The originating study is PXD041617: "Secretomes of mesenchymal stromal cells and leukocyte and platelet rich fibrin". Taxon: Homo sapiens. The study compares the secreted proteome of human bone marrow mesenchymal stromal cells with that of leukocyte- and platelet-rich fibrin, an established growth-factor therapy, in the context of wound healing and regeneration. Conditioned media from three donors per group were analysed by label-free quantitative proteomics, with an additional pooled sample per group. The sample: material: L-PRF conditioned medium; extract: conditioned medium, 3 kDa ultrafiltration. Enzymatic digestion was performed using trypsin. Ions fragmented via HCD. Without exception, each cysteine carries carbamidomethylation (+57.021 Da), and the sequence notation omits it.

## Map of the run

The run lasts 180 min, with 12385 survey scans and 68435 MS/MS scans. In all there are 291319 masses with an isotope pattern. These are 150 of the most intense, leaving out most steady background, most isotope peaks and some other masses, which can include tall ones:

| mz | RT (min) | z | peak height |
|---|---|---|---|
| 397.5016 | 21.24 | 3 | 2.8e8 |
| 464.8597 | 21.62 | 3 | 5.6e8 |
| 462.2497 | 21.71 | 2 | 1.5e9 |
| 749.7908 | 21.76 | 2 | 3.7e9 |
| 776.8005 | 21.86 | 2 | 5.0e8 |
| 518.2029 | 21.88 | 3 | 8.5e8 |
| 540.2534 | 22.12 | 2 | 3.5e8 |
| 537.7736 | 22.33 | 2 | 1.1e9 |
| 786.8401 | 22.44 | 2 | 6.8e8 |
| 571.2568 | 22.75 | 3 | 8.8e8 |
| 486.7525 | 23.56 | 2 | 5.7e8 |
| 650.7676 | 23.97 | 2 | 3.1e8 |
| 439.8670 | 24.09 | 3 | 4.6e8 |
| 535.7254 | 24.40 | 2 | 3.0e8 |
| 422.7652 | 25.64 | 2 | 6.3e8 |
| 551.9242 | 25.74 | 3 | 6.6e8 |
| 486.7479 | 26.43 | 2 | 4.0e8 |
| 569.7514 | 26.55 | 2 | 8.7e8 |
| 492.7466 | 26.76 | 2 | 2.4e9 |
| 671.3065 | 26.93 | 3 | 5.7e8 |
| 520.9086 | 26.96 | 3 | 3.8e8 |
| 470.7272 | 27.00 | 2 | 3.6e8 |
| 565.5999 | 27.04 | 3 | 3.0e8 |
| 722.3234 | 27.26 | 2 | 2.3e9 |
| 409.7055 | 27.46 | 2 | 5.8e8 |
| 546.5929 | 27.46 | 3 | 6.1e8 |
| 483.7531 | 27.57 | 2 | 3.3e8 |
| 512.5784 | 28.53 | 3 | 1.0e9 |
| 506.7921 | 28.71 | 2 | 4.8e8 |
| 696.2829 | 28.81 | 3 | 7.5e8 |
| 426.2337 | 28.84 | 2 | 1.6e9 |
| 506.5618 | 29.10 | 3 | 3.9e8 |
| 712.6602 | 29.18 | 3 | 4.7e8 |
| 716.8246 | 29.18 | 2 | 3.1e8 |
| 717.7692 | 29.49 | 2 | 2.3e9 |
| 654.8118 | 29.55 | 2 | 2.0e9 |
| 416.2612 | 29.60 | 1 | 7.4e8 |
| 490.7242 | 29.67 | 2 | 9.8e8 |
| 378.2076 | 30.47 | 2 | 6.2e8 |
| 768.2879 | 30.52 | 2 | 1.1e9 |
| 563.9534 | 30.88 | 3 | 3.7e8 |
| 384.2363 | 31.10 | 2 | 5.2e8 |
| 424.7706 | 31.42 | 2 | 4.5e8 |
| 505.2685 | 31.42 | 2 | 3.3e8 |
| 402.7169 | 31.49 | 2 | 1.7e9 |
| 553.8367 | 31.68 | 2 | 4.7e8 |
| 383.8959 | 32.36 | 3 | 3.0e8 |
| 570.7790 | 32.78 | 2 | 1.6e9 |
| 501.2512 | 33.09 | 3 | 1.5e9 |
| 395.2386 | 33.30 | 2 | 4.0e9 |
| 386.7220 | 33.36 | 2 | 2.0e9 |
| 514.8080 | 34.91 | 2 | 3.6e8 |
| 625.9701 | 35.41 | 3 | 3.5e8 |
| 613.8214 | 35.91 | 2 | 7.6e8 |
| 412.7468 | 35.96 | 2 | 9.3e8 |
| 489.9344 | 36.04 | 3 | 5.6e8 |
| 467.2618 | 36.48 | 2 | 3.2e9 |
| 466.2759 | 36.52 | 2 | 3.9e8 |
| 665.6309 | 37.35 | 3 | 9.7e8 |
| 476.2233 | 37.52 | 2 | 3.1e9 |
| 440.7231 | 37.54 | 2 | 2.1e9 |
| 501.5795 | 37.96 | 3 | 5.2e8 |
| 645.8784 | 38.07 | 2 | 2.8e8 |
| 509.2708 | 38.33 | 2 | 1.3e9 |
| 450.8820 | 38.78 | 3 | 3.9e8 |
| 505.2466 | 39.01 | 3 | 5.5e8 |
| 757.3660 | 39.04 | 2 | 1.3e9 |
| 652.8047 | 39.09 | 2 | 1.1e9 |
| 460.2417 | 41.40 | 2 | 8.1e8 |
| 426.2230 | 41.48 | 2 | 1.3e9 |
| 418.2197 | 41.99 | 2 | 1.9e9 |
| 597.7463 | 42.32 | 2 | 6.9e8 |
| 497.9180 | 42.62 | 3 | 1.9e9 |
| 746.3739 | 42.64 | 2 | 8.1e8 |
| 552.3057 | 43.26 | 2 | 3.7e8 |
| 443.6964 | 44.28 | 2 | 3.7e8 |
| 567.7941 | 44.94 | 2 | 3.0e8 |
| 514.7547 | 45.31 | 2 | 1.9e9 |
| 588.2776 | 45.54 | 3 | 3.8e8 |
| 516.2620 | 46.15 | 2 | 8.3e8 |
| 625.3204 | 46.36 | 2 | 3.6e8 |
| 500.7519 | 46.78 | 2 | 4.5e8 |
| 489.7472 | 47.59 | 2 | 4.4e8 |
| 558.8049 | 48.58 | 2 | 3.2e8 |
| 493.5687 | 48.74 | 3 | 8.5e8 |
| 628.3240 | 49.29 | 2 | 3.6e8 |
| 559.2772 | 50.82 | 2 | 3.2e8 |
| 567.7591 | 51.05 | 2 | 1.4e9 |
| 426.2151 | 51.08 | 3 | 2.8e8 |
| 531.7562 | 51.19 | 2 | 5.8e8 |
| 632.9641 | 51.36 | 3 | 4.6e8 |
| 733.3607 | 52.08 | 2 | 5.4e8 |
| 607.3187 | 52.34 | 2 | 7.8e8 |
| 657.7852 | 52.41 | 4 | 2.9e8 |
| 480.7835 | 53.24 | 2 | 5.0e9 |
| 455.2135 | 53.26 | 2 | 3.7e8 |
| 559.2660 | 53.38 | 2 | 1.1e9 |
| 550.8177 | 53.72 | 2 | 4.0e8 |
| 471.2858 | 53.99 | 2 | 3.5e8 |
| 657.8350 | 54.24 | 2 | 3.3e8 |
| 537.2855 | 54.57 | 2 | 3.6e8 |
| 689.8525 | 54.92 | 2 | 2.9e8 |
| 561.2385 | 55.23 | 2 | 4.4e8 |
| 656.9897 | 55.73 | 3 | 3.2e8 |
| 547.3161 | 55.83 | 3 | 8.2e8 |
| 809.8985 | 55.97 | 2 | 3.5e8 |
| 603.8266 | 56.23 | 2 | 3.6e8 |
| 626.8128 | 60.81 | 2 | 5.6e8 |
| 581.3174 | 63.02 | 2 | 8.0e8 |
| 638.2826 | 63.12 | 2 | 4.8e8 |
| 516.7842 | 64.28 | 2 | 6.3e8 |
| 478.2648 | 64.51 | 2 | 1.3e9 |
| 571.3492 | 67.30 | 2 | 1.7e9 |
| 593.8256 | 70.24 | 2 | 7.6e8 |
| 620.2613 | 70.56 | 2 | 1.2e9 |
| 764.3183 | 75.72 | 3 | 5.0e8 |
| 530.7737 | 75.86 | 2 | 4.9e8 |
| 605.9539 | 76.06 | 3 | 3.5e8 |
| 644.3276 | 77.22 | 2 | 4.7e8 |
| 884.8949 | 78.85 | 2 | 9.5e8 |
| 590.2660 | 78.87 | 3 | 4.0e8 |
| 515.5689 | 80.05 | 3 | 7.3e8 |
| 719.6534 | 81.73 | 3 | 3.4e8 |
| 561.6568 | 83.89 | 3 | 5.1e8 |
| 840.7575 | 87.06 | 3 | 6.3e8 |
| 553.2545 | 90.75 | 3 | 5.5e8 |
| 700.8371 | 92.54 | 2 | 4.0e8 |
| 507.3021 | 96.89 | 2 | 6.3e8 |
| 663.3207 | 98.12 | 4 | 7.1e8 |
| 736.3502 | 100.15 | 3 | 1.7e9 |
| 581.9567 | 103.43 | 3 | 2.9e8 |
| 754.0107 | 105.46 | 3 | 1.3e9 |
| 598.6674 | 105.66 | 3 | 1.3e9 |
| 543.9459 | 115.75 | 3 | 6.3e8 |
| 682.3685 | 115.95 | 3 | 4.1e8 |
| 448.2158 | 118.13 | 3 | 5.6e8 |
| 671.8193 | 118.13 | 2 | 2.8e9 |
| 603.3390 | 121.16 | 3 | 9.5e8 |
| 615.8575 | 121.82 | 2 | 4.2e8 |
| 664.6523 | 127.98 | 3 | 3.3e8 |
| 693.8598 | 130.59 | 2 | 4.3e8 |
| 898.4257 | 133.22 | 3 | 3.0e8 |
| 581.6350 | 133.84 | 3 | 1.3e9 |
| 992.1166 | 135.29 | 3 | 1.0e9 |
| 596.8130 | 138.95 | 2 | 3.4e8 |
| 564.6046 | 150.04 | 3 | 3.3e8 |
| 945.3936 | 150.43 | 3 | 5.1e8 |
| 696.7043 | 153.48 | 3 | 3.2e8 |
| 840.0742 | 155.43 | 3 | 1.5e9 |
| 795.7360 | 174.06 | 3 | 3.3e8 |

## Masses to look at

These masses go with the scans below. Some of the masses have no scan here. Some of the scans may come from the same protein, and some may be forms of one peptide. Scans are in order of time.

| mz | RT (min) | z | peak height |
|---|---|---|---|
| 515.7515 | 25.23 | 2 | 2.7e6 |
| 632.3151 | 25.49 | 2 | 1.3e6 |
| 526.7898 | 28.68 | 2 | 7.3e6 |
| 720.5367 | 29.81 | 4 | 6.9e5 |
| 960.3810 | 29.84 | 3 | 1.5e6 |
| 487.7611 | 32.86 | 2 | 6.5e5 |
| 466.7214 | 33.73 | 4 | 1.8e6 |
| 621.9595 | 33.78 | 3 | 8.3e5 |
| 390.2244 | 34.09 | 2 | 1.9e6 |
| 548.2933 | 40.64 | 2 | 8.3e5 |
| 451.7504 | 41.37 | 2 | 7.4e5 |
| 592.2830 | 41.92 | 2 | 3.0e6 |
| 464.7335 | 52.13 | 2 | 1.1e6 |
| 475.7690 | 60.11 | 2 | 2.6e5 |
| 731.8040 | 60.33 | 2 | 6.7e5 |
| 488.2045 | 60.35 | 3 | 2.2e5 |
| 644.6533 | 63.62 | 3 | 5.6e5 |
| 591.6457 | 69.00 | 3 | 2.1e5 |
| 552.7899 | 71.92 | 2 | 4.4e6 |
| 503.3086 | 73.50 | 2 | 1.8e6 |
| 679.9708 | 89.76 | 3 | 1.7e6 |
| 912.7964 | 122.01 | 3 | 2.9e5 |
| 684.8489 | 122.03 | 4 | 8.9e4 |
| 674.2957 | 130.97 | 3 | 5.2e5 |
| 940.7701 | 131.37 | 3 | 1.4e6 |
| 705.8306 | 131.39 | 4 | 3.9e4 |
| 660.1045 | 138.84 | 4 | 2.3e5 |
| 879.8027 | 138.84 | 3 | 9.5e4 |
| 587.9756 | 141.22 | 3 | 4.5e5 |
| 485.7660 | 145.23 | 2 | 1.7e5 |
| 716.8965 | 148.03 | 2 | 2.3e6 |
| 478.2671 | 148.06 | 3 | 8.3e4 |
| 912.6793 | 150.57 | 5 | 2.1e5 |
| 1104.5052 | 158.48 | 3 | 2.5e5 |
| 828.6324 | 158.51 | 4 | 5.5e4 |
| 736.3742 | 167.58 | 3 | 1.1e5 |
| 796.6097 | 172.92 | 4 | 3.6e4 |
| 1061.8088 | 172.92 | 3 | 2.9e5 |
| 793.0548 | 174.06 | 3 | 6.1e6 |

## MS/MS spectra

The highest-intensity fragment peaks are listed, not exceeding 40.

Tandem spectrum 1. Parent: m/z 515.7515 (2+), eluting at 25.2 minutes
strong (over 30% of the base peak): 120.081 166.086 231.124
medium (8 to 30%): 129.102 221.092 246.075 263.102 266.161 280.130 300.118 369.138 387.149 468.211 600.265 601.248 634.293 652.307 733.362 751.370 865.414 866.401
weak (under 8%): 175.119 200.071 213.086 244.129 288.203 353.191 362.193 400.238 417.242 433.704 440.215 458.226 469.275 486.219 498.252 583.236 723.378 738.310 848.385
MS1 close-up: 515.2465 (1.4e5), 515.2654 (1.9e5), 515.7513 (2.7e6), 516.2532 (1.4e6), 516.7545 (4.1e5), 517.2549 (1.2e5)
Marked peaks: 120.081 = immonium F | 166.086 = y1 | 213.086 = internal PD | 263.102 = y2-17 | 266.161 = b2 | 280.130 = y2 | 300.118 = internal PDS | 387.149 = internal PDSS | 486.219 = internal PDSSV | 600.265 = internal PDSSVN | 634.293 = b6-18 | 652.307 = b6 | 723.378 = a7 | 733.362 = b7-18 | 751.370 = b7 | 848.385 = b8-17 | 865.414 = b8
Hits: {"KHPDSSVNF": "98%"}

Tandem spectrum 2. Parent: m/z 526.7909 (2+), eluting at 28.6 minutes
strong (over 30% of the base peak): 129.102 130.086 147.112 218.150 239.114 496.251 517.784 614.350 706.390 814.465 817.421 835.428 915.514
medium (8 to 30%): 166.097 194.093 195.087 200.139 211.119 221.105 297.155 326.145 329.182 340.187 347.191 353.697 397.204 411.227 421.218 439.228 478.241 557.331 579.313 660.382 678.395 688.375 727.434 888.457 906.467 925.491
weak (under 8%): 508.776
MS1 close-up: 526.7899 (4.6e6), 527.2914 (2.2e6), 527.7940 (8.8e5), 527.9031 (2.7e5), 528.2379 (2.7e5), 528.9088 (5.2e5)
Marked peaks: 129.102 = y1-18 | 130.086 = y1-17 | 147.112 = y1 | 200.139 = y2-18 | 211.119 = a2 | 218.150 = y2 | 221.105 = b2-18 | 239.114 = b2 | 297.155 = b6^2 | 326.145 = b3 | 329.182 = y3-18 | 340.187 = internal PLE | 347.191 = y3 | 353.697 = b7^2 | 421.218 = b4-18 | 439.228 = b4 | 478.241 = b5-18 | 496.251 = b5 | 517.784 = parent-18^2 | 557.331 = y5 | 614.350 = y6 | 678.395 = a7 | 688.375 = b7-18 | 706.390 = b7 | 727.434 = y7 | 814.465 = y8 | 817.421 = b8-18 | 835.428 = b8 | 888.457 = b9-18 | 906.467 = b9 | 915.514 = y9
Hits: {"HTSLGPLEAK": "99%"}

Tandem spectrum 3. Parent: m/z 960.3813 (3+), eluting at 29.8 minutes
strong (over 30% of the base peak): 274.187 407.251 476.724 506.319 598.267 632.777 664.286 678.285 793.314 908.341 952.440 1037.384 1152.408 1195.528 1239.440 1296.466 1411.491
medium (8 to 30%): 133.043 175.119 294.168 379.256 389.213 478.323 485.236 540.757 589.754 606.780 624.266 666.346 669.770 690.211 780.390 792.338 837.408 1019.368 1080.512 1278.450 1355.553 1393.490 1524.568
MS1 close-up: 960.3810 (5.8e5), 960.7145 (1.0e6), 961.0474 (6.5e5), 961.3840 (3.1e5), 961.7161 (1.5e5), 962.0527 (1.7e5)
Marked peaks: 133.043 = immonium C(cam) | 175.119 = y1 | 274.187 = y2 | 294.168 = b2 | 379.256 = a3 | 389.213 = y3 | 407.251 = b3 | 476.724 = b8^2 | 478.323 = a4 | 506.319 = b4 | 540.757 = b9^2 | 589.754 = b10-17^2 | 598.267 = b10^2 | 666.346 = b5 | 669.770 = b11-17^2 | 678.285 = y5 | 780.390 = b6 | 792.338 = b13^2 | 793.314 = y6 | 837.408 = b7 | 908.341 = y7 | 952.440 = b8 | 1019.368 = y8-18 | 1037.384 = y8 | 1152.408 = y9 | 1195.528 = b10 | 1239.440 = y10 | 1278.450 = y11-18 | 1296.466 = y11 | 1355.553 = b11 | 1393.490 = y12-18 | 1411.491 = y12 | 1524.568 = y13
Hits: {"RHLVCNGDQDCLDGSDEDDCEDVR": "99%"}

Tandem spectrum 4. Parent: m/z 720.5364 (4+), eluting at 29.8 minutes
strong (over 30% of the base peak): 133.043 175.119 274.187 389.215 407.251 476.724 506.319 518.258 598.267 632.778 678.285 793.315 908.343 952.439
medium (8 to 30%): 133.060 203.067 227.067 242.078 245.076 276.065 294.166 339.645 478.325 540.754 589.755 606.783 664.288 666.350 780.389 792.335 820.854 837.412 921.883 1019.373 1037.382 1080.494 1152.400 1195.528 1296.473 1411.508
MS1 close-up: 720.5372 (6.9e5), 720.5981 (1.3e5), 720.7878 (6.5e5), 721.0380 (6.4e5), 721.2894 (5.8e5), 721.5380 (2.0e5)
Same neutral mass as scan 3, at another charge and at about the same time. The peaks in common include scan 3's y3, y5, y6, y7, y8, y9, y11 and y12.
Marked peaks: 133.043 = immonium C(cam) | 175.119 = y1 | 203.067 = internal SD | 227.067 = internal DE-18 | 245.076 = internal DE | 274.187 = y2 | 276.065 = internal DC | 294.166 = b2 | 339.645 = y5^2 | 389.215 = y3 | 407.251 = b3 | 476.724 = b8^2 | 478.325 = a4 | 506.319 = b4 | 518.258 = y4 | 540.754 = b9^2 | 589.755 = b10-17^2 | 598.267 = b10^2 | 666.350 = b5 | 678.285 = y5 | 780.389 = b6 | 792.335 = b13^2 | 793.315 = y6 | 820.854 = b14^2 | 837.412 = b7 | 908.343 = y7 | 921.883 = b16^2 | 952.439 = b8 | 1019.373 = y8-18 | 1037.382 = y8 | 1080.494 = b9 | 1152.400 = y9 | 1195.528 = b10 | 1296.473 = y11 | 1411.508 = y12
Hits: {"RHLVCNGDQDCLDGSDEDDCEDVR": "99%"}

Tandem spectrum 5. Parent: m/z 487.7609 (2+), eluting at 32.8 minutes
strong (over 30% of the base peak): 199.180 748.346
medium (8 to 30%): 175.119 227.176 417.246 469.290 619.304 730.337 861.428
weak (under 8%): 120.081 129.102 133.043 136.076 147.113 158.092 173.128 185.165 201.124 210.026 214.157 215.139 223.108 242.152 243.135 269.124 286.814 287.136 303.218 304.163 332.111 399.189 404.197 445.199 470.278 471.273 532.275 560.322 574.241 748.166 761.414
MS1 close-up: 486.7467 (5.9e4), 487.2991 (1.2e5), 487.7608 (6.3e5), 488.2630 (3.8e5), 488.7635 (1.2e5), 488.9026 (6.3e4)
Marked peaks: 158.092 = y1-17 | 173.128 = internal LS-28 | 175.119 = y1 | 199.180 = a2 | 201.124 = internal LS | 215.139 = internal IE-28 | 227.176 = b2 | 243.135 = internal IE | 287.136 = y2-17 | 304.163 = y2 | 332.111 = internal SED | 417.246 = y3 | 532.275 = y4 | 730.337 = y6-18 | 748.346 = y6 | 861.428 = y7
Hits: {"ILSEDIER": "95%"}

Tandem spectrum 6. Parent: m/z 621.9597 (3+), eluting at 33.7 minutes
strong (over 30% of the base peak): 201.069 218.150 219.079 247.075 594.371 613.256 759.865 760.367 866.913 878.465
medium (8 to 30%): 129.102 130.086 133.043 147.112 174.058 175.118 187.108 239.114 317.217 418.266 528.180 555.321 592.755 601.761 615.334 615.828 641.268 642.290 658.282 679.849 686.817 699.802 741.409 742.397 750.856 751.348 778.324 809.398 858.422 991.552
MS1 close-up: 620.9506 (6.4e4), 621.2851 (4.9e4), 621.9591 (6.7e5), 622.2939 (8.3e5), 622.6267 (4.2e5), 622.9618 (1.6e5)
Marked peaks: 129.102 = y1-18 | 130.086 = y1-17 | 133.043 = immonium C(cam) | 147.112 = y1 | 218.150 = y2 | 219.079 = a2 | 239.114 = internal TH | 247.075 = b2 | 317.217 = y3 | 418.266 = y4 | 555.321 = y5 | 615.334 = y10^2 | 679.849 = y11^2 | 741.409 = y6 | 750.856 = y12-18^2 | 751.348 = y12-17^2 | 759.865 = y12^2 | 760.367 = y12^2 M+1 | 809.398 = y13^2 | 866.913 = y14^2 | 878.465 = y7 | 991.552 = y8
Hits: {"MDVCETHLHWHTVAK": "99%"}

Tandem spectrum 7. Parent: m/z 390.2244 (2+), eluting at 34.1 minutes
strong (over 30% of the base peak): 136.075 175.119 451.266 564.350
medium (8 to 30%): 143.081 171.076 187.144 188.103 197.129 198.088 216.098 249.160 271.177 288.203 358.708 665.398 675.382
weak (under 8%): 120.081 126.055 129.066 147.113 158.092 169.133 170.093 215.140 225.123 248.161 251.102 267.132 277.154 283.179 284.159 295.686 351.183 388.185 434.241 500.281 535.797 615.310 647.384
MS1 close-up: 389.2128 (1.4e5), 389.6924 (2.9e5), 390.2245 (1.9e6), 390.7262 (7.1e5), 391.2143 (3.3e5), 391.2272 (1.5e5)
Marked peaks: 129.066 = internal AG | 136.075 = immonium Y | 158.092 = y1-17 | 175.119 = y1 | 188.103 = a3 | 198.088 = b3-18 | 216.098 = b3 | 249.160 = internal LY-28 | 271.177 = y2-17 | 277.154 = internal LY | 288.203 = y2 | 434.241 = y3-17 | 451.266 = y3 | 564.350 = y4 | 675.382 = y6-17
Hits: {"SAGLYLR": "45%", "GASLIYR": "35%", "AASVYIR": "10%"}

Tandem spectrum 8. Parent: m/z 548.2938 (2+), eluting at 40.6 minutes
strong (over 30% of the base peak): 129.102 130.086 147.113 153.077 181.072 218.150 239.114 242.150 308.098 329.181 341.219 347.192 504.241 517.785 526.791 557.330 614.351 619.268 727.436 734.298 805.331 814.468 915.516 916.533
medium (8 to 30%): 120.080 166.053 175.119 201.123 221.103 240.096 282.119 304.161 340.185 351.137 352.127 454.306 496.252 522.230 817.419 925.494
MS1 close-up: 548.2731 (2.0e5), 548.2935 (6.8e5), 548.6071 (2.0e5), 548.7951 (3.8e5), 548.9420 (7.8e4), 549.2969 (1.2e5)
Compared with scan 2, the neutral mass is about 43.01 Da heavier. Recurring here: scan 2's y1, y2, y3, y5, y6, y7, y8 and y9. Shifted by that mass: scan 2's b2 to 282.119.
Marked peaks: 129.102 = y1-18 | 130.086 = y1-17 | 147.113 = y1 | 153.077 = a1 | 181.072 = b1 | 201.123 = y2-17 | 218.150 = y2 | 282.119 = b2 | 329.181 = y3-18 | 340.185 = internal PLE | 347.192 = y3 | 557.330 = y5 | 614.351 = y6 | 727.436 = y7 | 814.468 = y8 | 915.516 = y9
Hits: {"(carb)-HTSLGPLEAK": "90%"}

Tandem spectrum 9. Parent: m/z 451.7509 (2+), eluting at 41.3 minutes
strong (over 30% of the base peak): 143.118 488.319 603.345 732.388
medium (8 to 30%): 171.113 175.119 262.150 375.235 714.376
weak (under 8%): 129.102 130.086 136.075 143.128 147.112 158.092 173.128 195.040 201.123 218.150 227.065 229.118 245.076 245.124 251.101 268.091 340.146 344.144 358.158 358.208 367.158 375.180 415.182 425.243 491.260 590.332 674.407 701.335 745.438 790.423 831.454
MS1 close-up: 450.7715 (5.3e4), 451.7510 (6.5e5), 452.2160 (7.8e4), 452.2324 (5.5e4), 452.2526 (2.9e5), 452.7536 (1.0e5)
Marked peaks: 143.118 = a2 | 158.092 = y1-17 | 171.113 = b2 | 173.128 = internal IS-28 | 175.119 = y1 | 201.123 = internal IS | 227.065 = internal ED-18 | 229.118 = internal VE | 245.076 = internal ED | 245.124 = y2-17 | 262.150 = y2 | 344.144 = internal VED | 358.158 = internal EDI | 358.208 = y3-17 | 375.235 = y3 | 415.182 = b4 | 488.319 = y4 | 603.345 = y5 | 714.376 = y6-18 | 732.388 = y6 | 831.454 = y7
Hits: {"AVEDIISR": "99%"}

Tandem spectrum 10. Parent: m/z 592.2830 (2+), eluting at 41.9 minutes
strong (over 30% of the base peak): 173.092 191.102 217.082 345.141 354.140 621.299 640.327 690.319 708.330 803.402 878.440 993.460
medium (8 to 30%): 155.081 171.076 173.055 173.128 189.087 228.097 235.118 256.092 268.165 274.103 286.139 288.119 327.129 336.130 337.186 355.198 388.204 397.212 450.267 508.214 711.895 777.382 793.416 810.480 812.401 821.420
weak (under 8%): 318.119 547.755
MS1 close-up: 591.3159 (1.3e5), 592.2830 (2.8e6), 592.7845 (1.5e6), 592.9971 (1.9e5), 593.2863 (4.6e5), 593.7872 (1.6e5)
Marked peaks: 155.081 = internal PG | 173.055 = internal GD | 173.092 = y2-18 | 189.087 = a2 | 191.102 = y2 | 217.082 = b2 | 235.118 = internal HP | 256.092 = internal GDT-18 | 268.165 = internal PGL | 274.103 = internal GDT | 286.139 = internal IGD | 288.119 = y3-18 | 336.130 = b3-18 | 345.141 = y4-18 | 354.140 = b3 | 355.198 = internal PGLS | 508.214 = b5 | 547.755 = b11^2 | 621.299 = b6 | 690.319 = b7-18 | 708.330 = b7 | 793.416 = a8 | 803.402 = b8-18 | 821.420 = b8 | 878.440 = b9 | 993.460 = b10
Hits: {"SEHPGLSIGDTA": "99%"}

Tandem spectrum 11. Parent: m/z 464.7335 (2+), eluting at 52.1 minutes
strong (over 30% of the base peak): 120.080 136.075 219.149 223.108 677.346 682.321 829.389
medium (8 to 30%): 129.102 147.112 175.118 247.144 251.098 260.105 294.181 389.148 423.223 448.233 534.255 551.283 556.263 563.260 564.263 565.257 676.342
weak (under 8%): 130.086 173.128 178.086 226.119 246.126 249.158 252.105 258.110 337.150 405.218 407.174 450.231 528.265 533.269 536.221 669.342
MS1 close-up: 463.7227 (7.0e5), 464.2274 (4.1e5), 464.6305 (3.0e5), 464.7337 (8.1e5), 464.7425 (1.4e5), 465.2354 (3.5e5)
Marked peaks: 120.080 = immonium F | 129.102 = y1-18 | 130.086 = y1-17 | 147.112 = y1 | 219.149 = a2 | 247.144 = b2 | 294.181 = y2 | 389.148 = internal MQE | 407.174 = internal FMQ | 423.223 = y3 | 533.269 = y4-18 | 534.255 = y4-17 | 536.221 = internal FMQE | 551.283 = y4 | 682.321 = y5 | 829.389 = y6
Hits: {"VFMQEFK": "95%"}

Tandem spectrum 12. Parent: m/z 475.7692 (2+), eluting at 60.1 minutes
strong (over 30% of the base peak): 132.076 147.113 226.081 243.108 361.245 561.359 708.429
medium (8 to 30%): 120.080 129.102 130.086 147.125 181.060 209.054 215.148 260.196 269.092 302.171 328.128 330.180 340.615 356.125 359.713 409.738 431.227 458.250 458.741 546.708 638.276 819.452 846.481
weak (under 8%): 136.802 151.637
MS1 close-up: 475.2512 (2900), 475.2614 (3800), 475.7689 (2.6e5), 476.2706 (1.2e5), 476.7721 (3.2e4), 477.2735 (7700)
Marked peaks: 120.080 = immonium F | 129.102 = y1-18 | 130.086 = y1-17 | 147.113 = y1 | 226.081 = b2-17 | 243.108 = b2 | 260.196 = y2 | 302.171 = internal STL | 409.738 = y7-18^2 | 561.359 = y5 | 708.429 = y6 | 819.452 = y7-17
Hits: {"NQFSTLLK": "98%"}

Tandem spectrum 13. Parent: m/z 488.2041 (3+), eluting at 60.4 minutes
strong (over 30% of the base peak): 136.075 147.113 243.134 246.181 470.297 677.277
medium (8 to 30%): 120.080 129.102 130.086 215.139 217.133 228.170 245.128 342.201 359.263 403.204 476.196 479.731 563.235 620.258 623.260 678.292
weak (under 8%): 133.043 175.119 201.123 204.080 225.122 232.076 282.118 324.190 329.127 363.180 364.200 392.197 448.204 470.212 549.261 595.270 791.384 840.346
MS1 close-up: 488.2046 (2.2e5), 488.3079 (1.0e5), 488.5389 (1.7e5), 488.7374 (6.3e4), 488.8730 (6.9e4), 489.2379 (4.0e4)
Marked peaks: 120.080 = immonium F | 133.043 = a1 | 136.075 = immonium Y | 175.119 = y1 | 204.080 = a2 | 232.076 = b2 | 282.118 = y5^2 | 329.127 = b3 | 392.197 = internal PFF | 403.204 = y4 | 448.204 = a4 | 476.196 = b4 | 563.235 = y5 | 595.270 = a5 | 620.258 = y6 | 623.260 = b5 | 677.277 = y7 | 840.346 = y8
Hits: {"CAPFFYGGCGGNR": "99%"}

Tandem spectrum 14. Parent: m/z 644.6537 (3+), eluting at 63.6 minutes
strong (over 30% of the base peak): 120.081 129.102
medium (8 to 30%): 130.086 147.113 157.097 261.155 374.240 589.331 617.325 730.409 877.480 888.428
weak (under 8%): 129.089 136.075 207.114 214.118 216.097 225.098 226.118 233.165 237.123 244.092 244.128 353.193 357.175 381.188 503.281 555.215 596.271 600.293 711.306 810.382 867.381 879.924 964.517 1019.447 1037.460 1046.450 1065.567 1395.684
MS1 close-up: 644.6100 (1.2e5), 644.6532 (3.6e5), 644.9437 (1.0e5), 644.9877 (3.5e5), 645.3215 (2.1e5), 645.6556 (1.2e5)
Marked peaks: 120.081 = immonium F | 129.102 = a2 | 130.086 = y1-17 | 147.113 = y1 | 157.097 = b2 | 214.118 = b3 | 216.097 = internal SQ | 225.098 = internal SH | 244.092 = internal QD | 244.128 = y2-17 | 261.155 = y2 | 357.175 = internal LNE | 374.240 = y3 | 381.188 = internal GVSH | 503.281 = y4 | 600.293 = y5-17 | 617.325 = y5 | 730.409 = y6 | 810.382 = y14^2 | 877.480 = y7 | 879.924 = y16-17^2 | 888.428 = y16^2 | 964.517 = y8 | 1037.460 = b11-18 | 1065.567 = y9 | 1395.684 = y12
Hits: {"GVGVSHSQDTSFLNELNK": "99%"}

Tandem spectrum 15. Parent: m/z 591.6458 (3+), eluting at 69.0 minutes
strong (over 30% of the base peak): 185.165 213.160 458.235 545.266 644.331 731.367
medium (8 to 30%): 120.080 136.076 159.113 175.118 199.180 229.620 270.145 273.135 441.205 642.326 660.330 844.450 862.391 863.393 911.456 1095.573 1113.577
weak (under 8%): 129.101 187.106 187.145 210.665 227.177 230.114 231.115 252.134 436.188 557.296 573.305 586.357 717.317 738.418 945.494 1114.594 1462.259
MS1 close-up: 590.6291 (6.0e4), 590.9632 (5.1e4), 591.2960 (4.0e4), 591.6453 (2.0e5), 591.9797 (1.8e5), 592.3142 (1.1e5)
Marked peaks: 159.113 = internal SV-28 | 175.118 = y1 | 185.165 = a2 | 187.106 = internal SV | 213.160 = b2 | 229.620 = y4^2 | 230.114 = internal TQ | 231.115 = internal VM | 252.134 = internal PAT-18 | 270.145 = internal PAT | 273.135 = y5^2 | 441.205 = y4-17 | 458.235 = y4 | 545.266 = y5 | 557.296 = y11^2 | 573.305 = b5 | 642.326 = b6-18 | 644.331 = y6 | 660.330 = b6 | 731.367 = y7 | 844.450 = y8 | 911.456 = b9-18 | 945.494 = y9 | 1095.573 = y11-18 | 1113.577 = y11
Hits: {"IVMTQSPATLSVSPGER": "99%"}

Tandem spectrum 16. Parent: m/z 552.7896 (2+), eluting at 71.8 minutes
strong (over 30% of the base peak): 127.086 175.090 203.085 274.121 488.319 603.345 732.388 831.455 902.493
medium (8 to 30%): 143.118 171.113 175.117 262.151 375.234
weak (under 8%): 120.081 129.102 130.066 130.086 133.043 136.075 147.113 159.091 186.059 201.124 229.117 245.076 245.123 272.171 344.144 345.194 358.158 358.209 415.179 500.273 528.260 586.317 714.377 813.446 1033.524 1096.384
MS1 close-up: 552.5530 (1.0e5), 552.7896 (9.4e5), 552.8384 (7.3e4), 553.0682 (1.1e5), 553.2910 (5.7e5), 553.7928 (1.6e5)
Compared with scan 9, the neutral mass is about 202.08 Da heavier. Recurring here: that scan's y1, y2, y3, y4, y5, y6 and y7.
Marked peaks: 143.118 = internal AV-28 | 171.113 = internal AV | 175.090 = a2 | 175.117 = y1 | 201.124 = internal IS | 203.085 = b2 | 229.117 = internal VE | 245.076 = internal ED | 245.123 = y2-17 | 262.151 = y2 | 274.121 = b3 | 344.144 = internal VED | 358.158 = internal EDI | 358.209 = y3-17 | 375.234 = y3 | 415.179 = internal AVED | 488.319 = y4 | 586.317 = y5-17 | 603.345 = y5 | 714.377 = y6-18 | 732.388 = y6 | 813.446 = y7-18 | 831.455 = y7 | 902.493 = y8 | 1033.524 = y9
Hits: {"AMAVEDIISR": "99%"}

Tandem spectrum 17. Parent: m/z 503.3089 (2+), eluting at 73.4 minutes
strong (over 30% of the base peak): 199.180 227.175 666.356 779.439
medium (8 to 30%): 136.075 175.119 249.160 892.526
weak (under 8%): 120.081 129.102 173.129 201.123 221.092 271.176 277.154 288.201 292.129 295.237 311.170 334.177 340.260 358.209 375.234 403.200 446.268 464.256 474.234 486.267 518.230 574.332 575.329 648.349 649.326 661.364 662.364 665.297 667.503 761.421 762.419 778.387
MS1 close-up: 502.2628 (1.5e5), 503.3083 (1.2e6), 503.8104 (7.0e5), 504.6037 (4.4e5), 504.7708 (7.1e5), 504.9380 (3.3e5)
Marked peaks: 136.075 = immonium Y | 173.129 = internal SI-28 | 175.119 = y1 | 199.180 = a2 | 201.123 = internal SI | 221.092 = internal YG | 227.175 = b2 | 249.160 = internal IY-28 | 271.176 = y2-17 | 277.154 = internal IY | 288.201 = y2 | 292.129 = internal YGA | 334.177 = internal IYG | 340.260 = b3 | 358.209 = y3-17 | 375.234 = y3 | 446.268 = y4 | 486.267 = y5-17 | 648.349 = y6-18 | 649.326 = y6-17 | 666.356 = y6 | 762.419 = y7-17 | 779.439 = y7 | 892.526 = y8
Hits: {"LLIYGASIR": "99%"}

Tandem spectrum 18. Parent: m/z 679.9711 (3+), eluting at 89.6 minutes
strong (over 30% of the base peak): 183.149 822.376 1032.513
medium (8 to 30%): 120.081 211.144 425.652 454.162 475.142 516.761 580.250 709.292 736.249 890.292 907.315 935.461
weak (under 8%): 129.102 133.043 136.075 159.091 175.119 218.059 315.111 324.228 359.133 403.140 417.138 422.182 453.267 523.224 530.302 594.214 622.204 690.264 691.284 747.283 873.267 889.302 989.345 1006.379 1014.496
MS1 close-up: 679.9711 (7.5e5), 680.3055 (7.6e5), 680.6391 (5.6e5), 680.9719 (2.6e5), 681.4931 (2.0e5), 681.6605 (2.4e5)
Marked peaks: 120.081 = immonium F | 133.043 = a1 | 175.119 = y1 | 183.149 = internal PI-28 | 211.144 = internal PI | 218.059 = b2 | 315.111 = b3 | 324.228 = internal PIL | 422.182 = y3 | 453.267 = internal PILE | 475.142 = b4 | 516.761 = y9^2 | 523.224 = y4 | 580.250 = y5 | 594.214 = a5 | 622.204 = b5 | 690.264 = internal PCFNNG | 691.284 = y6-18 | 709.292 = y6 | 736.249 = b6 | 822.376 = y7 | 889.302 = b8-18 | 890.292 = b8-17 | 907.315 = b8 | 935.461 = y8 | 1006.379 = b9 | 1014.496 = y9-18 | 1032.513 = y9
Hits: {"CGPCFNNGVPILEGTSCR": "99%"}

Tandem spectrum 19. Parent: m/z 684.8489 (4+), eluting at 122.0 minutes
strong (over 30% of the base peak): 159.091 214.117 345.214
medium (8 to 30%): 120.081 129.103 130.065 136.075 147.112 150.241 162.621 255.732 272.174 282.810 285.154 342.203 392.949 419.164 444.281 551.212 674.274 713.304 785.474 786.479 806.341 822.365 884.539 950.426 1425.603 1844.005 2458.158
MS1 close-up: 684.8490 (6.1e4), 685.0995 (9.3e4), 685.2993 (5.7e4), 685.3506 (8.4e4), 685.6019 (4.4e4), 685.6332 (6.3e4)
Marked peaks: 129.103 = y1-18 | 147.112 = y1 | 159.091 = immonium W | 214.117 = b2 | 285.154 = b3 | 342.203 = internal DLL | 345.214 = y3 | 444.281 = y4 | 713.304 = b13^2 | 785.474 = y7 | 806.341 = b14^2 | 884.539 = y8 | 1425.603 = b13
Hits: {"VNAWTSGHNDQSQWLQVDLLVPTK": "90%"}

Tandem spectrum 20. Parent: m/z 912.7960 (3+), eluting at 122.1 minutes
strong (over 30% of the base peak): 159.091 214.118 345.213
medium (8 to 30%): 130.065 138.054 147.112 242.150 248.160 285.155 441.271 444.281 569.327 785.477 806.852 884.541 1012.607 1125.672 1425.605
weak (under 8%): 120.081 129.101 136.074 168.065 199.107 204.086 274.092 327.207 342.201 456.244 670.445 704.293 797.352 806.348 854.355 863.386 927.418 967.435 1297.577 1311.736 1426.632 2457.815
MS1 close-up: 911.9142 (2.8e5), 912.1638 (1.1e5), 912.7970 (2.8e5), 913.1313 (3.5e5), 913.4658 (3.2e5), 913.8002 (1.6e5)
Same neutral mass as scan 19, in a different charge state and at about the same time. Shared peaks include scan 19's b3, b13, b14^2, y1, y3, y4, y7 and y8.
Marked peaks: 129.101 = y1-18 | 147.112 = y1 | 159.091 = immonium W | 199.107 = internal PT | 214.118 = b2 | 242.150 = internal LQ | 248.160 = y2 | 285.155 = b3 | 327.207 = y3-18 | 342.201 = internal DLL | 345.213 = y3 | 441.271 = internal VDLL | 444.281 = y4 | 456.244 = internal LQVD | 670.445 = y6 | 704.293 = b13-18^2 | 785.477 = y7 | 797.352 = b14-18^2 | 806.348 = b14^2 | 806.852 = b14^2 M+1 | 884.541 = y8 | 967.435 = b9 | 1012.607 = y9 | 1125.672 = y10 | 1425.605 = b13
Hits: {"VNAWTSGHNDQSQWLQVDLLVPTK": "99%"}

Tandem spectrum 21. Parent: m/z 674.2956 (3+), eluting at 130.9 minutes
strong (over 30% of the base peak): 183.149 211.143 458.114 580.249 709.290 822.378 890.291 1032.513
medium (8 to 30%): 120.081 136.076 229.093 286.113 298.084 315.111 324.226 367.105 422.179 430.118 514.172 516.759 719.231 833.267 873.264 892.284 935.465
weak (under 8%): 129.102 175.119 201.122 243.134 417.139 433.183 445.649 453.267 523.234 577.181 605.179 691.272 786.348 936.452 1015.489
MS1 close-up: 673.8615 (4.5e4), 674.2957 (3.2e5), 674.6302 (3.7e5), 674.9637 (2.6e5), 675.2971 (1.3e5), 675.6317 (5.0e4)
Marked peaks: nothing assigned
Hits: no peptide assigned

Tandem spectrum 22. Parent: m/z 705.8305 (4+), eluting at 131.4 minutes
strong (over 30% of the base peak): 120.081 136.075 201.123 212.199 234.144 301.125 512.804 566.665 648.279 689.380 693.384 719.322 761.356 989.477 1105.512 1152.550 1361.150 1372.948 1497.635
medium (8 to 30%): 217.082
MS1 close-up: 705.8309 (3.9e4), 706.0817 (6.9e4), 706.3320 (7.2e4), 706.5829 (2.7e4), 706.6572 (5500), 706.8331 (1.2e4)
Marked peaks: 120.081 = immonium F | 136.075 = immonium Y | 201.123 = internal IS | 217.082 = internal DT | 234.144 = y2 | 301.125 = b2 | 648.279 = b5 | 689.380 = y6 | 761.356 = b6 | 989.477 = y9 | 1105.512 = b10 | 1152.550 = y10
Hits: {"YHFEALADTGISSEFYDNANDLLSK": "90%"}

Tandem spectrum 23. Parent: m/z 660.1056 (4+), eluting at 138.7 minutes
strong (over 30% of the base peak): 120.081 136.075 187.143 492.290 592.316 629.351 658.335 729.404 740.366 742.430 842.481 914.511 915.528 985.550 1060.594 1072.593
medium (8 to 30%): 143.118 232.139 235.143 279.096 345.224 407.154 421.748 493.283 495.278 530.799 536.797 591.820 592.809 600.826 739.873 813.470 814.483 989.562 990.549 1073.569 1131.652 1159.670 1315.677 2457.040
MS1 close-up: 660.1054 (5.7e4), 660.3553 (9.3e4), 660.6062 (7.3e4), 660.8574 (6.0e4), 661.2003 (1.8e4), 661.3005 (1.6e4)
Marked peaks: 120.081 = immonium F | 136.075 = immonium Y | 187.143 = a2 | 232.139 = y2 | 279.096 = internal YD | 345.224 = y3 | 407.154 = internal YDQ | 421.748 = b7^2 | 492.290 = y4 | 493.283 = y9^2 | 495.278 = b8^2 | 530.799 = b9^2 | 536.797 = y10^2 | 591.820 = y11-18^2 | 592.316 = y11-17^2 | 600.826 = y11^2 | 629.351 = y5 | 658.335 = y12^2 | 729.404 = b6 | 739.873 = y13^2 | 742.430 = y6 | 813.470 = y7 | 842.481 = b7 | 914.511 = y8 | 985.550 = y9 | 989.562 = b8 | 1060.594 = b9 | 1072.593 = y10 | 1073.569 = b19^2 | 1159.670 = b10 | 1315.677 = y12
Hits: {"TLNRPFLFAVYDQSATALHFLGR": "99%"}

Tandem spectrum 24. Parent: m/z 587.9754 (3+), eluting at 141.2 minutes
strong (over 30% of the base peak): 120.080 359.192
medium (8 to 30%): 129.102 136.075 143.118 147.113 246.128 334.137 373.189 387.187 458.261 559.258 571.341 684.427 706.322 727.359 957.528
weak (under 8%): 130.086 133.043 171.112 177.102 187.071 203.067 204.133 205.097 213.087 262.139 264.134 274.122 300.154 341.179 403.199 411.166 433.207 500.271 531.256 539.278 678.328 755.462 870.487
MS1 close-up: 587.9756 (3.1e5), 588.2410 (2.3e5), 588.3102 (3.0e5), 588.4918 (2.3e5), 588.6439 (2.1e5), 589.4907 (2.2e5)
Marked peaks: 120.080 = immonium F | 129.102 = y1-18 | 130.086 = y1-17 | 133.043 = a1 | 147.113 = y1 | 187.071 = internal GE | 203.067 = internal SD | 213.087 = internal PD | 246.128 = a2 | 262.139 = y2 | 274.122 = b2 | 300.154 = internal DAL | 334.137 = internal GEF | 341.179 = y3-18 | 359.192 = y3 | 373.189 = b3 | 387.187 = internal SDAL | 433.207 = internal VGEF | 458.261 = y4 | 531.256 = a5 | 559.258 = b5 | 571.341 = y5 | 678.328 = a6 | 684.427 = y6 | 706.322 = b6 | 755.462 = y7 | 870.487 = y8 | 957.528 = y9
Hits: {"CLVGEFVSDALLVPDK": "99%"}

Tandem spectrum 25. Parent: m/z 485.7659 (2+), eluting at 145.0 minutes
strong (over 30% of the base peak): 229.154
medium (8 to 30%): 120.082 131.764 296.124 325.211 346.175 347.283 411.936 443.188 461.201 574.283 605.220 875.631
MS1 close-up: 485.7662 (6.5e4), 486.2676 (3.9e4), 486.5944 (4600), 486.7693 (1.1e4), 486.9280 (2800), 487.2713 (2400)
Marked peaks: 120.082 = immonium F | 229.154 = y2 | 296.124 = b3-18 | 346.175 = internal PTF | 443.188 = b4-18 | 461.201 = b4 | 574.283 = b5
Hits: {"DPTFIPAPI": "85%"}

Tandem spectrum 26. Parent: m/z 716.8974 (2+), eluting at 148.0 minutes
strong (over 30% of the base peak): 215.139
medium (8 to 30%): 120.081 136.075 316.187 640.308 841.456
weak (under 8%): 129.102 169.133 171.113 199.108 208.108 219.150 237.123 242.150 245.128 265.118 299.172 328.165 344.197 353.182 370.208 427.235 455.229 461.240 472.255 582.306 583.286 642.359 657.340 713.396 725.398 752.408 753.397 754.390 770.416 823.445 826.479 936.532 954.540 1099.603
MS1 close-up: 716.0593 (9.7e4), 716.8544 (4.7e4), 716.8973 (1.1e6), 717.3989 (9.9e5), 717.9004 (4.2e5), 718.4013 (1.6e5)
Marked peaks: 120.081 = immonium F | 136.075 = immonium Y | 171.113 = internal GL | 199.108 = internal TP | 208.108 = b2-18 | 215.139 = y2 | 237.123 = internal YT-28 | 242.150 = internal GLA | 245.128 = internal PF | 265.118 = internal YT | 299.172 = internal QGL | 316.187 = y3 | 344.197 = internal PFV | 370.208 = internal QGLA | 455.229 = b4-17 | 461.240 = y4-18 | 472.255 = b4 | 582.306 = b5-18 | 583.286 = b5-17 | 640.308 = b6-17 | 642.359 = internal PFVQGL | 657.340 = b6 | 752.408 = b7-18 | 753.397 = b7-17 | 770.416 = b7 | 823.445 = b8-18 | 841.456 = b8 | 936.532 = b9-18 | 954.540 = b9 | 1099.603 = b10-18
Hits: {"QPFVQGLALYTPV": "99%"}

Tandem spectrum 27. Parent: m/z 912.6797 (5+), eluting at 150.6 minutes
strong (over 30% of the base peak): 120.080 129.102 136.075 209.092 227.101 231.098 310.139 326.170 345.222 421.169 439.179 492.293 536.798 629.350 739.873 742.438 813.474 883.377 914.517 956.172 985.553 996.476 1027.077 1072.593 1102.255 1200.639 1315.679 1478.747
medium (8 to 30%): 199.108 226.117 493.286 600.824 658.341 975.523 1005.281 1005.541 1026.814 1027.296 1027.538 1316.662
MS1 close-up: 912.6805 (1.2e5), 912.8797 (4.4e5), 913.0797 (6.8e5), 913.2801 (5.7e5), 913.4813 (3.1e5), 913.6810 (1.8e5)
Against scan 23, the neutral mass is about 1921.97 Da heavier. Shared peaks include that scan's y9, y9^2, y10, y10^2, y11^2, y12, y12^2 and y13^2.
Marked peaks: 120.080 = immonium F | 136.075 = immonium Y | 199.108 = a2 | 209.092 = b2-18 | 227.101 = b2 | 231.098 = internal TE | 310.139 = b3-18 | 326.170 = internal PEV | 345.222 = y3 | 439.179 = b4-18 | 492.293 = y4 | 493.286 = y9^2 | 536.798 = y10^2 | 600.824 = y11^2 | 629.350 = y5 | 658.341 = y12^2 | 739.873 = y13^2 | 742.438 = y6 | 813.474 = y7 | 883.377 = b8-18 | 914.517 = y8 | 985.553 = y9 | 996.476 = b9-18 | 1072.593 = y10 | 1200.639 = y11 | 1315.679 = y12 | 1478.747 = y13
Hits: {"EPTESTQQLNKPEVLEVTLNRPFLFAVYDQSATALHFLGR": "90%"}

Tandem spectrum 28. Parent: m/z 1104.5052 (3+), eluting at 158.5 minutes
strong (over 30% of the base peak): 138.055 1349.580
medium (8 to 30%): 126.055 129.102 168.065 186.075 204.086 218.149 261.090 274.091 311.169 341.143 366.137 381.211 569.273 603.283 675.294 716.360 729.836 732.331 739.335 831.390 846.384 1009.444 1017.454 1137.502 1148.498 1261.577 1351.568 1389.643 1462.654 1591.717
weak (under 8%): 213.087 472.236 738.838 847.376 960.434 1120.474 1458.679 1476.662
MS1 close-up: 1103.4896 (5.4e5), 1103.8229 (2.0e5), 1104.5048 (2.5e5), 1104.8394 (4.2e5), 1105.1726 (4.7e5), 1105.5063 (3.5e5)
Marked peaks: 129.102 = y1-18 | 213.087 = internal PD | 218.149 = y2 | 261.090 = internal ME | 341.143 = b3-18 | 381.211 = y3 | 472.236 = b4 | 569.273 = y5 | 603.283 = b5 | 675.294 = y11^2 | 716.360 = b6 | 729.836 = b13-18^2 | 732.331 = y6 | 738.838 = b13^2 | 739.335 = b13^2 M+1 | 831.390 = b7 | 846.384 = y7 | 960.434 = b8 | 1009.444 = y8 | 1017.454 = b9 | 1120.474 = y9-17 | 1137.502 = y9 | 1148.498 = b10 | 1261.577 = b11 | 1349.580 = y11 | 1389.643 = b12 | 1458.679 = b13-18 | 1462.654 = y12 | 1476.662 = b13 | 1591.717 = y13
Hits: {"KDDIMLDEGMLQSLMELPDQYNYGMYAK": "99%"}

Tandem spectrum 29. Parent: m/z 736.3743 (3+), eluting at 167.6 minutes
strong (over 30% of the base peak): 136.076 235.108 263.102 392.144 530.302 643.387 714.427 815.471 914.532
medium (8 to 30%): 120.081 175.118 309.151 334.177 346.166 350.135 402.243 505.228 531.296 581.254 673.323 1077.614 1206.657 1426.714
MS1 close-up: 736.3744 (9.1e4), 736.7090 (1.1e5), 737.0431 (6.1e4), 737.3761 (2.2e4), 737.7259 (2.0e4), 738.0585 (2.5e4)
Marked peaks: 120.081 = immonium F | 136.076 = immonium Y | 175.118 = y1 | 235.108 = a2 | 263.102 = b2 | 334.177 = internal YLG | 350.135 = internal GYE | 392.144 = b3 | 402.243 = y3 | 505.228 = b4 | 530.302 = y4 | 643.387 = y5 | 714.427 = y6 | 815.471 = y7 | 914.532 = y8 | 1077.614 = y9 | 1206.657 = y10 | 1426.714 = y12
Hits: {"DFELYLGYEYVTALQNLR": "99%"}

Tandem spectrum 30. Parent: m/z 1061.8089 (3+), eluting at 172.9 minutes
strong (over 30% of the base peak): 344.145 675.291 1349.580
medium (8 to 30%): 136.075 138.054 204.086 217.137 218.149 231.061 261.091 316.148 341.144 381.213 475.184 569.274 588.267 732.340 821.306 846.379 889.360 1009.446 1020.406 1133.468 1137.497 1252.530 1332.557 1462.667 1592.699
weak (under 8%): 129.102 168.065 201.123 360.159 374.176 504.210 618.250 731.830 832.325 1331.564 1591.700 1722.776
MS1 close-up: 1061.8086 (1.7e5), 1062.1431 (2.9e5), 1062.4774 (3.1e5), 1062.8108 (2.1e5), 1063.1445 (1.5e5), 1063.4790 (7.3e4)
Against scan 28, this peptide measures about 128.09 Da lighter. Recurring here: that scan's y6, y7, y8, y9, y11, y11^2, y12 and y13. Shifted by that mass: scan 28's b4 to 344.145 (b3 here), b5 to 475.184 (b4 here), b6 to 588.267 (b5 here), b9 to 889.360 (b8 here), b10 to 1020.406 (b9 here).
Marked peaks: 129.102 = y1-18 | 136.075 = immonium Y | 201.123 = y2-17 | 218.149 = y2 | 231.061 = b2 | 261.091 = internal ME | 316.148 = a3 | 341.144 = internal PDQ | 344.145 = b3 | 360.159 = internal DIM | 374.176 = internal LME | 381.213 = y3 | 475.184 = b4 | 504.210 = internal PDQY | 569.274 = y5 | 588.267 = b5 | 618.250 = y10-17^2 | 675.291 = y11^2 | 731.830 = y12^2 | 732.340 = y6 | 832.325 = b7 | 846.379 = y7 | 889.360 = b8 | 1009.446 = y8 | 1020.406 = b9 | 1133.468 = b10 | 1137.497 = y9 | 1252.530 = y10 | 1331.564 = b12-17 | 1332.557 = y11-17 | 1349.580 = y11 | 1462.667 = y12 | 1591.700 = y13 | 1592.699 = b14
Hits: {"DDIMLDEGMLQSLMELPDQYNYGMYAK": "99%"}

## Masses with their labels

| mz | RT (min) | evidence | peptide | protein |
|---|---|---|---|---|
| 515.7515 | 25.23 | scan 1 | KHPDSSVNF | HMGB2 |
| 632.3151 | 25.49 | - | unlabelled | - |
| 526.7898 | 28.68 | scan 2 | HTSLGPLEAK | C8A |
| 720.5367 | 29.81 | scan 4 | RHLVCNGDQDCLDGSDEDDCEDVR | C8A |
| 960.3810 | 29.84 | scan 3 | RHLVCNGDQDCLDGSDEDDCEDVR | C8A |
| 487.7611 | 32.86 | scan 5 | ILSEDIER | KIF15 |
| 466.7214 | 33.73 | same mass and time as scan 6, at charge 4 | MDVCETHLHWHTVAK | APP |
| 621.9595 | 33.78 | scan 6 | MDVCETHLHWHTVAK | APP |
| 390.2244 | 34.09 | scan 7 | SAGLYLR (only a guess) | KIF15, if the peptide is right |
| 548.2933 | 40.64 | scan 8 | (carb)-HTSLGPLEAK | C8A |
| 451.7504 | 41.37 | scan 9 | AVEDIISR | C8A |
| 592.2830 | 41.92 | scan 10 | SEHPGLSIGDTA | HMGB2 |
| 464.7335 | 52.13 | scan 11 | VFMQEFK | ARPC2 |
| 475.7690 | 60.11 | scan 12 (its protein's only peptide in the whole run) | NQFSTLLK | TEX15 (rests on one peptide) |
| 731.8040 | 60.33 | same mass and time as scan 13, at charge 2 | CAPFFYGGCGGNR | APP |
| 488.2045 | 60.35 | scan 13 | CAPFFYGGCGGNR | APP |
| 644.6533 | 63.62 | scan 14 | GVGVSHSQDTSFLNELNK | C8A |
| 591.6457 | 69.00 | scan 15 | IVMTQSPATLSVSPGER | IGKV3D-15 (or a close relative) |
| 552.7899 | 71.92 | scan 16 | AMAVEDIISR | C8A |
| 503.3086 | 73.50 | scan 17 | LLIYGASIR | IGKV3D-15 |
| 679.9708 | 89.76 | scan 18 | CGPCFNNGVPILEGTSCR | C8A |
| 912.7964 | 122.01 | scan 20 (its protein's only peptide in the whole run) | VNAWTSGHNDQSQWLQVDLLVPTK | EDIL3 (rests on one peptide) |
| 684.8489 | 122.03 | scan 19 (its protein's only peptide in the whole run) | VNAWTSGHNDQSQWLQVDLLVPTK | EDIL3 (rests on one peptide) |
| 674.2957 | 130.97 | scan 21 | unlabelled | - |
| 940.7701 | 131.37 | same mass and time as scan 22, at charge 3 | YHFEALADTGISSEFYDNANDLLSK | C8A |
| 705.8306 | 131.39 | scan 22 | YHFEALADTGISSEFYDNANDLLSK | C8A |
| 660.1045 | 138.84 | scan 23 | TLNRPFLFAVYDQSATALHFLGR | AGT |
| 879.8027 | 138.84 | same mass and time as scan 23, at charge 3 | TLNRPFLFAVYDQSATALHFLGR | AGT |
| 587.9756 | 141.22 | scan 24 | CLVGEFVSDALLVPDK | APP |
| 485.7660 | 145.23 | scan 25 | DPTFIPAPI | AGT |
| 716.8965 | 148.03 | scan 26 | QPFVQGLALYTPV | AGT |
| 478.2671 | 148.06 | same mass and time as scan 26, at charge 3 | QPFVQGLALYTPV | AGT |
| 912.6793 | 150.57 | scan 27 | EPTESTQQLNKPEVLEVTLNRPFLFAVYDQSATALHFLGR | AGT |
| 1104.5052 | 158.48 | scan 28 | KDDIMLDEGMLQSLMELPDQYNYGMYAK | C8A |
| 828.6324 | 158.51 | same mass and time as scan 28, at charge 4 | KDDIMLDEGMLQSLMELPDQYNYGMYAK | C8A |
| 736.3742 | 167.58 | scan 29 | DFELYLGYEYVTALQNLR | TF of Bos taurus, a contaminant |
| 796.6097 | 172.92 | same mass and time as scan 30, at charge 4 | DDIMLDEGMLQSLMELPDQYNYGMYAK | C8A |
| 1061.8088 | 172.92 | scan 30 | DDIMLDEGMLQSLMELPDQYNYGMYAK | C8A |
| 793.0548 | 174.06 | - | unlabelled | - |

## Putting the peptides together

- Scans 1 and 10: 2 peptides of High mobility group protein B2 (HMGB2, P26583). These scans cover residues 30-38 and 115-126 of its 209 residues.
- Scans 2, 3, 4, 8, 9, 14, 16, 18, 22, 28 and 30: 9 peptides of Complement component C8 alpha chain (C8A, P07357). These scans cover residues 111-134, 215-239, 264-281, 305-332, 413-422, 470-479 and 499-516 of its 584 residues.
- Scans 6, 13 and 24: 3 peptides of Amyloid-beta precursor protein (APP, P05067). These scans cover residues 117-132, 141-155 and 316-328 of its 770 residues.
- Scans 15 and 17: 2 peptides of Immunoglobulin kappa variable 3D-15 (IGKV3D-15, A0A087WSY6). These scans cover residues 22-38 and 66-74 of its 115 residues. 1 of the peptides could also come from a close relative.
- Scans 23, 25, 26 and 27: 4 peptides of Angiotensinogen (AGT, P01019). These scans cover residues 55-63, 212-224 and 429-468 of its 476 residues.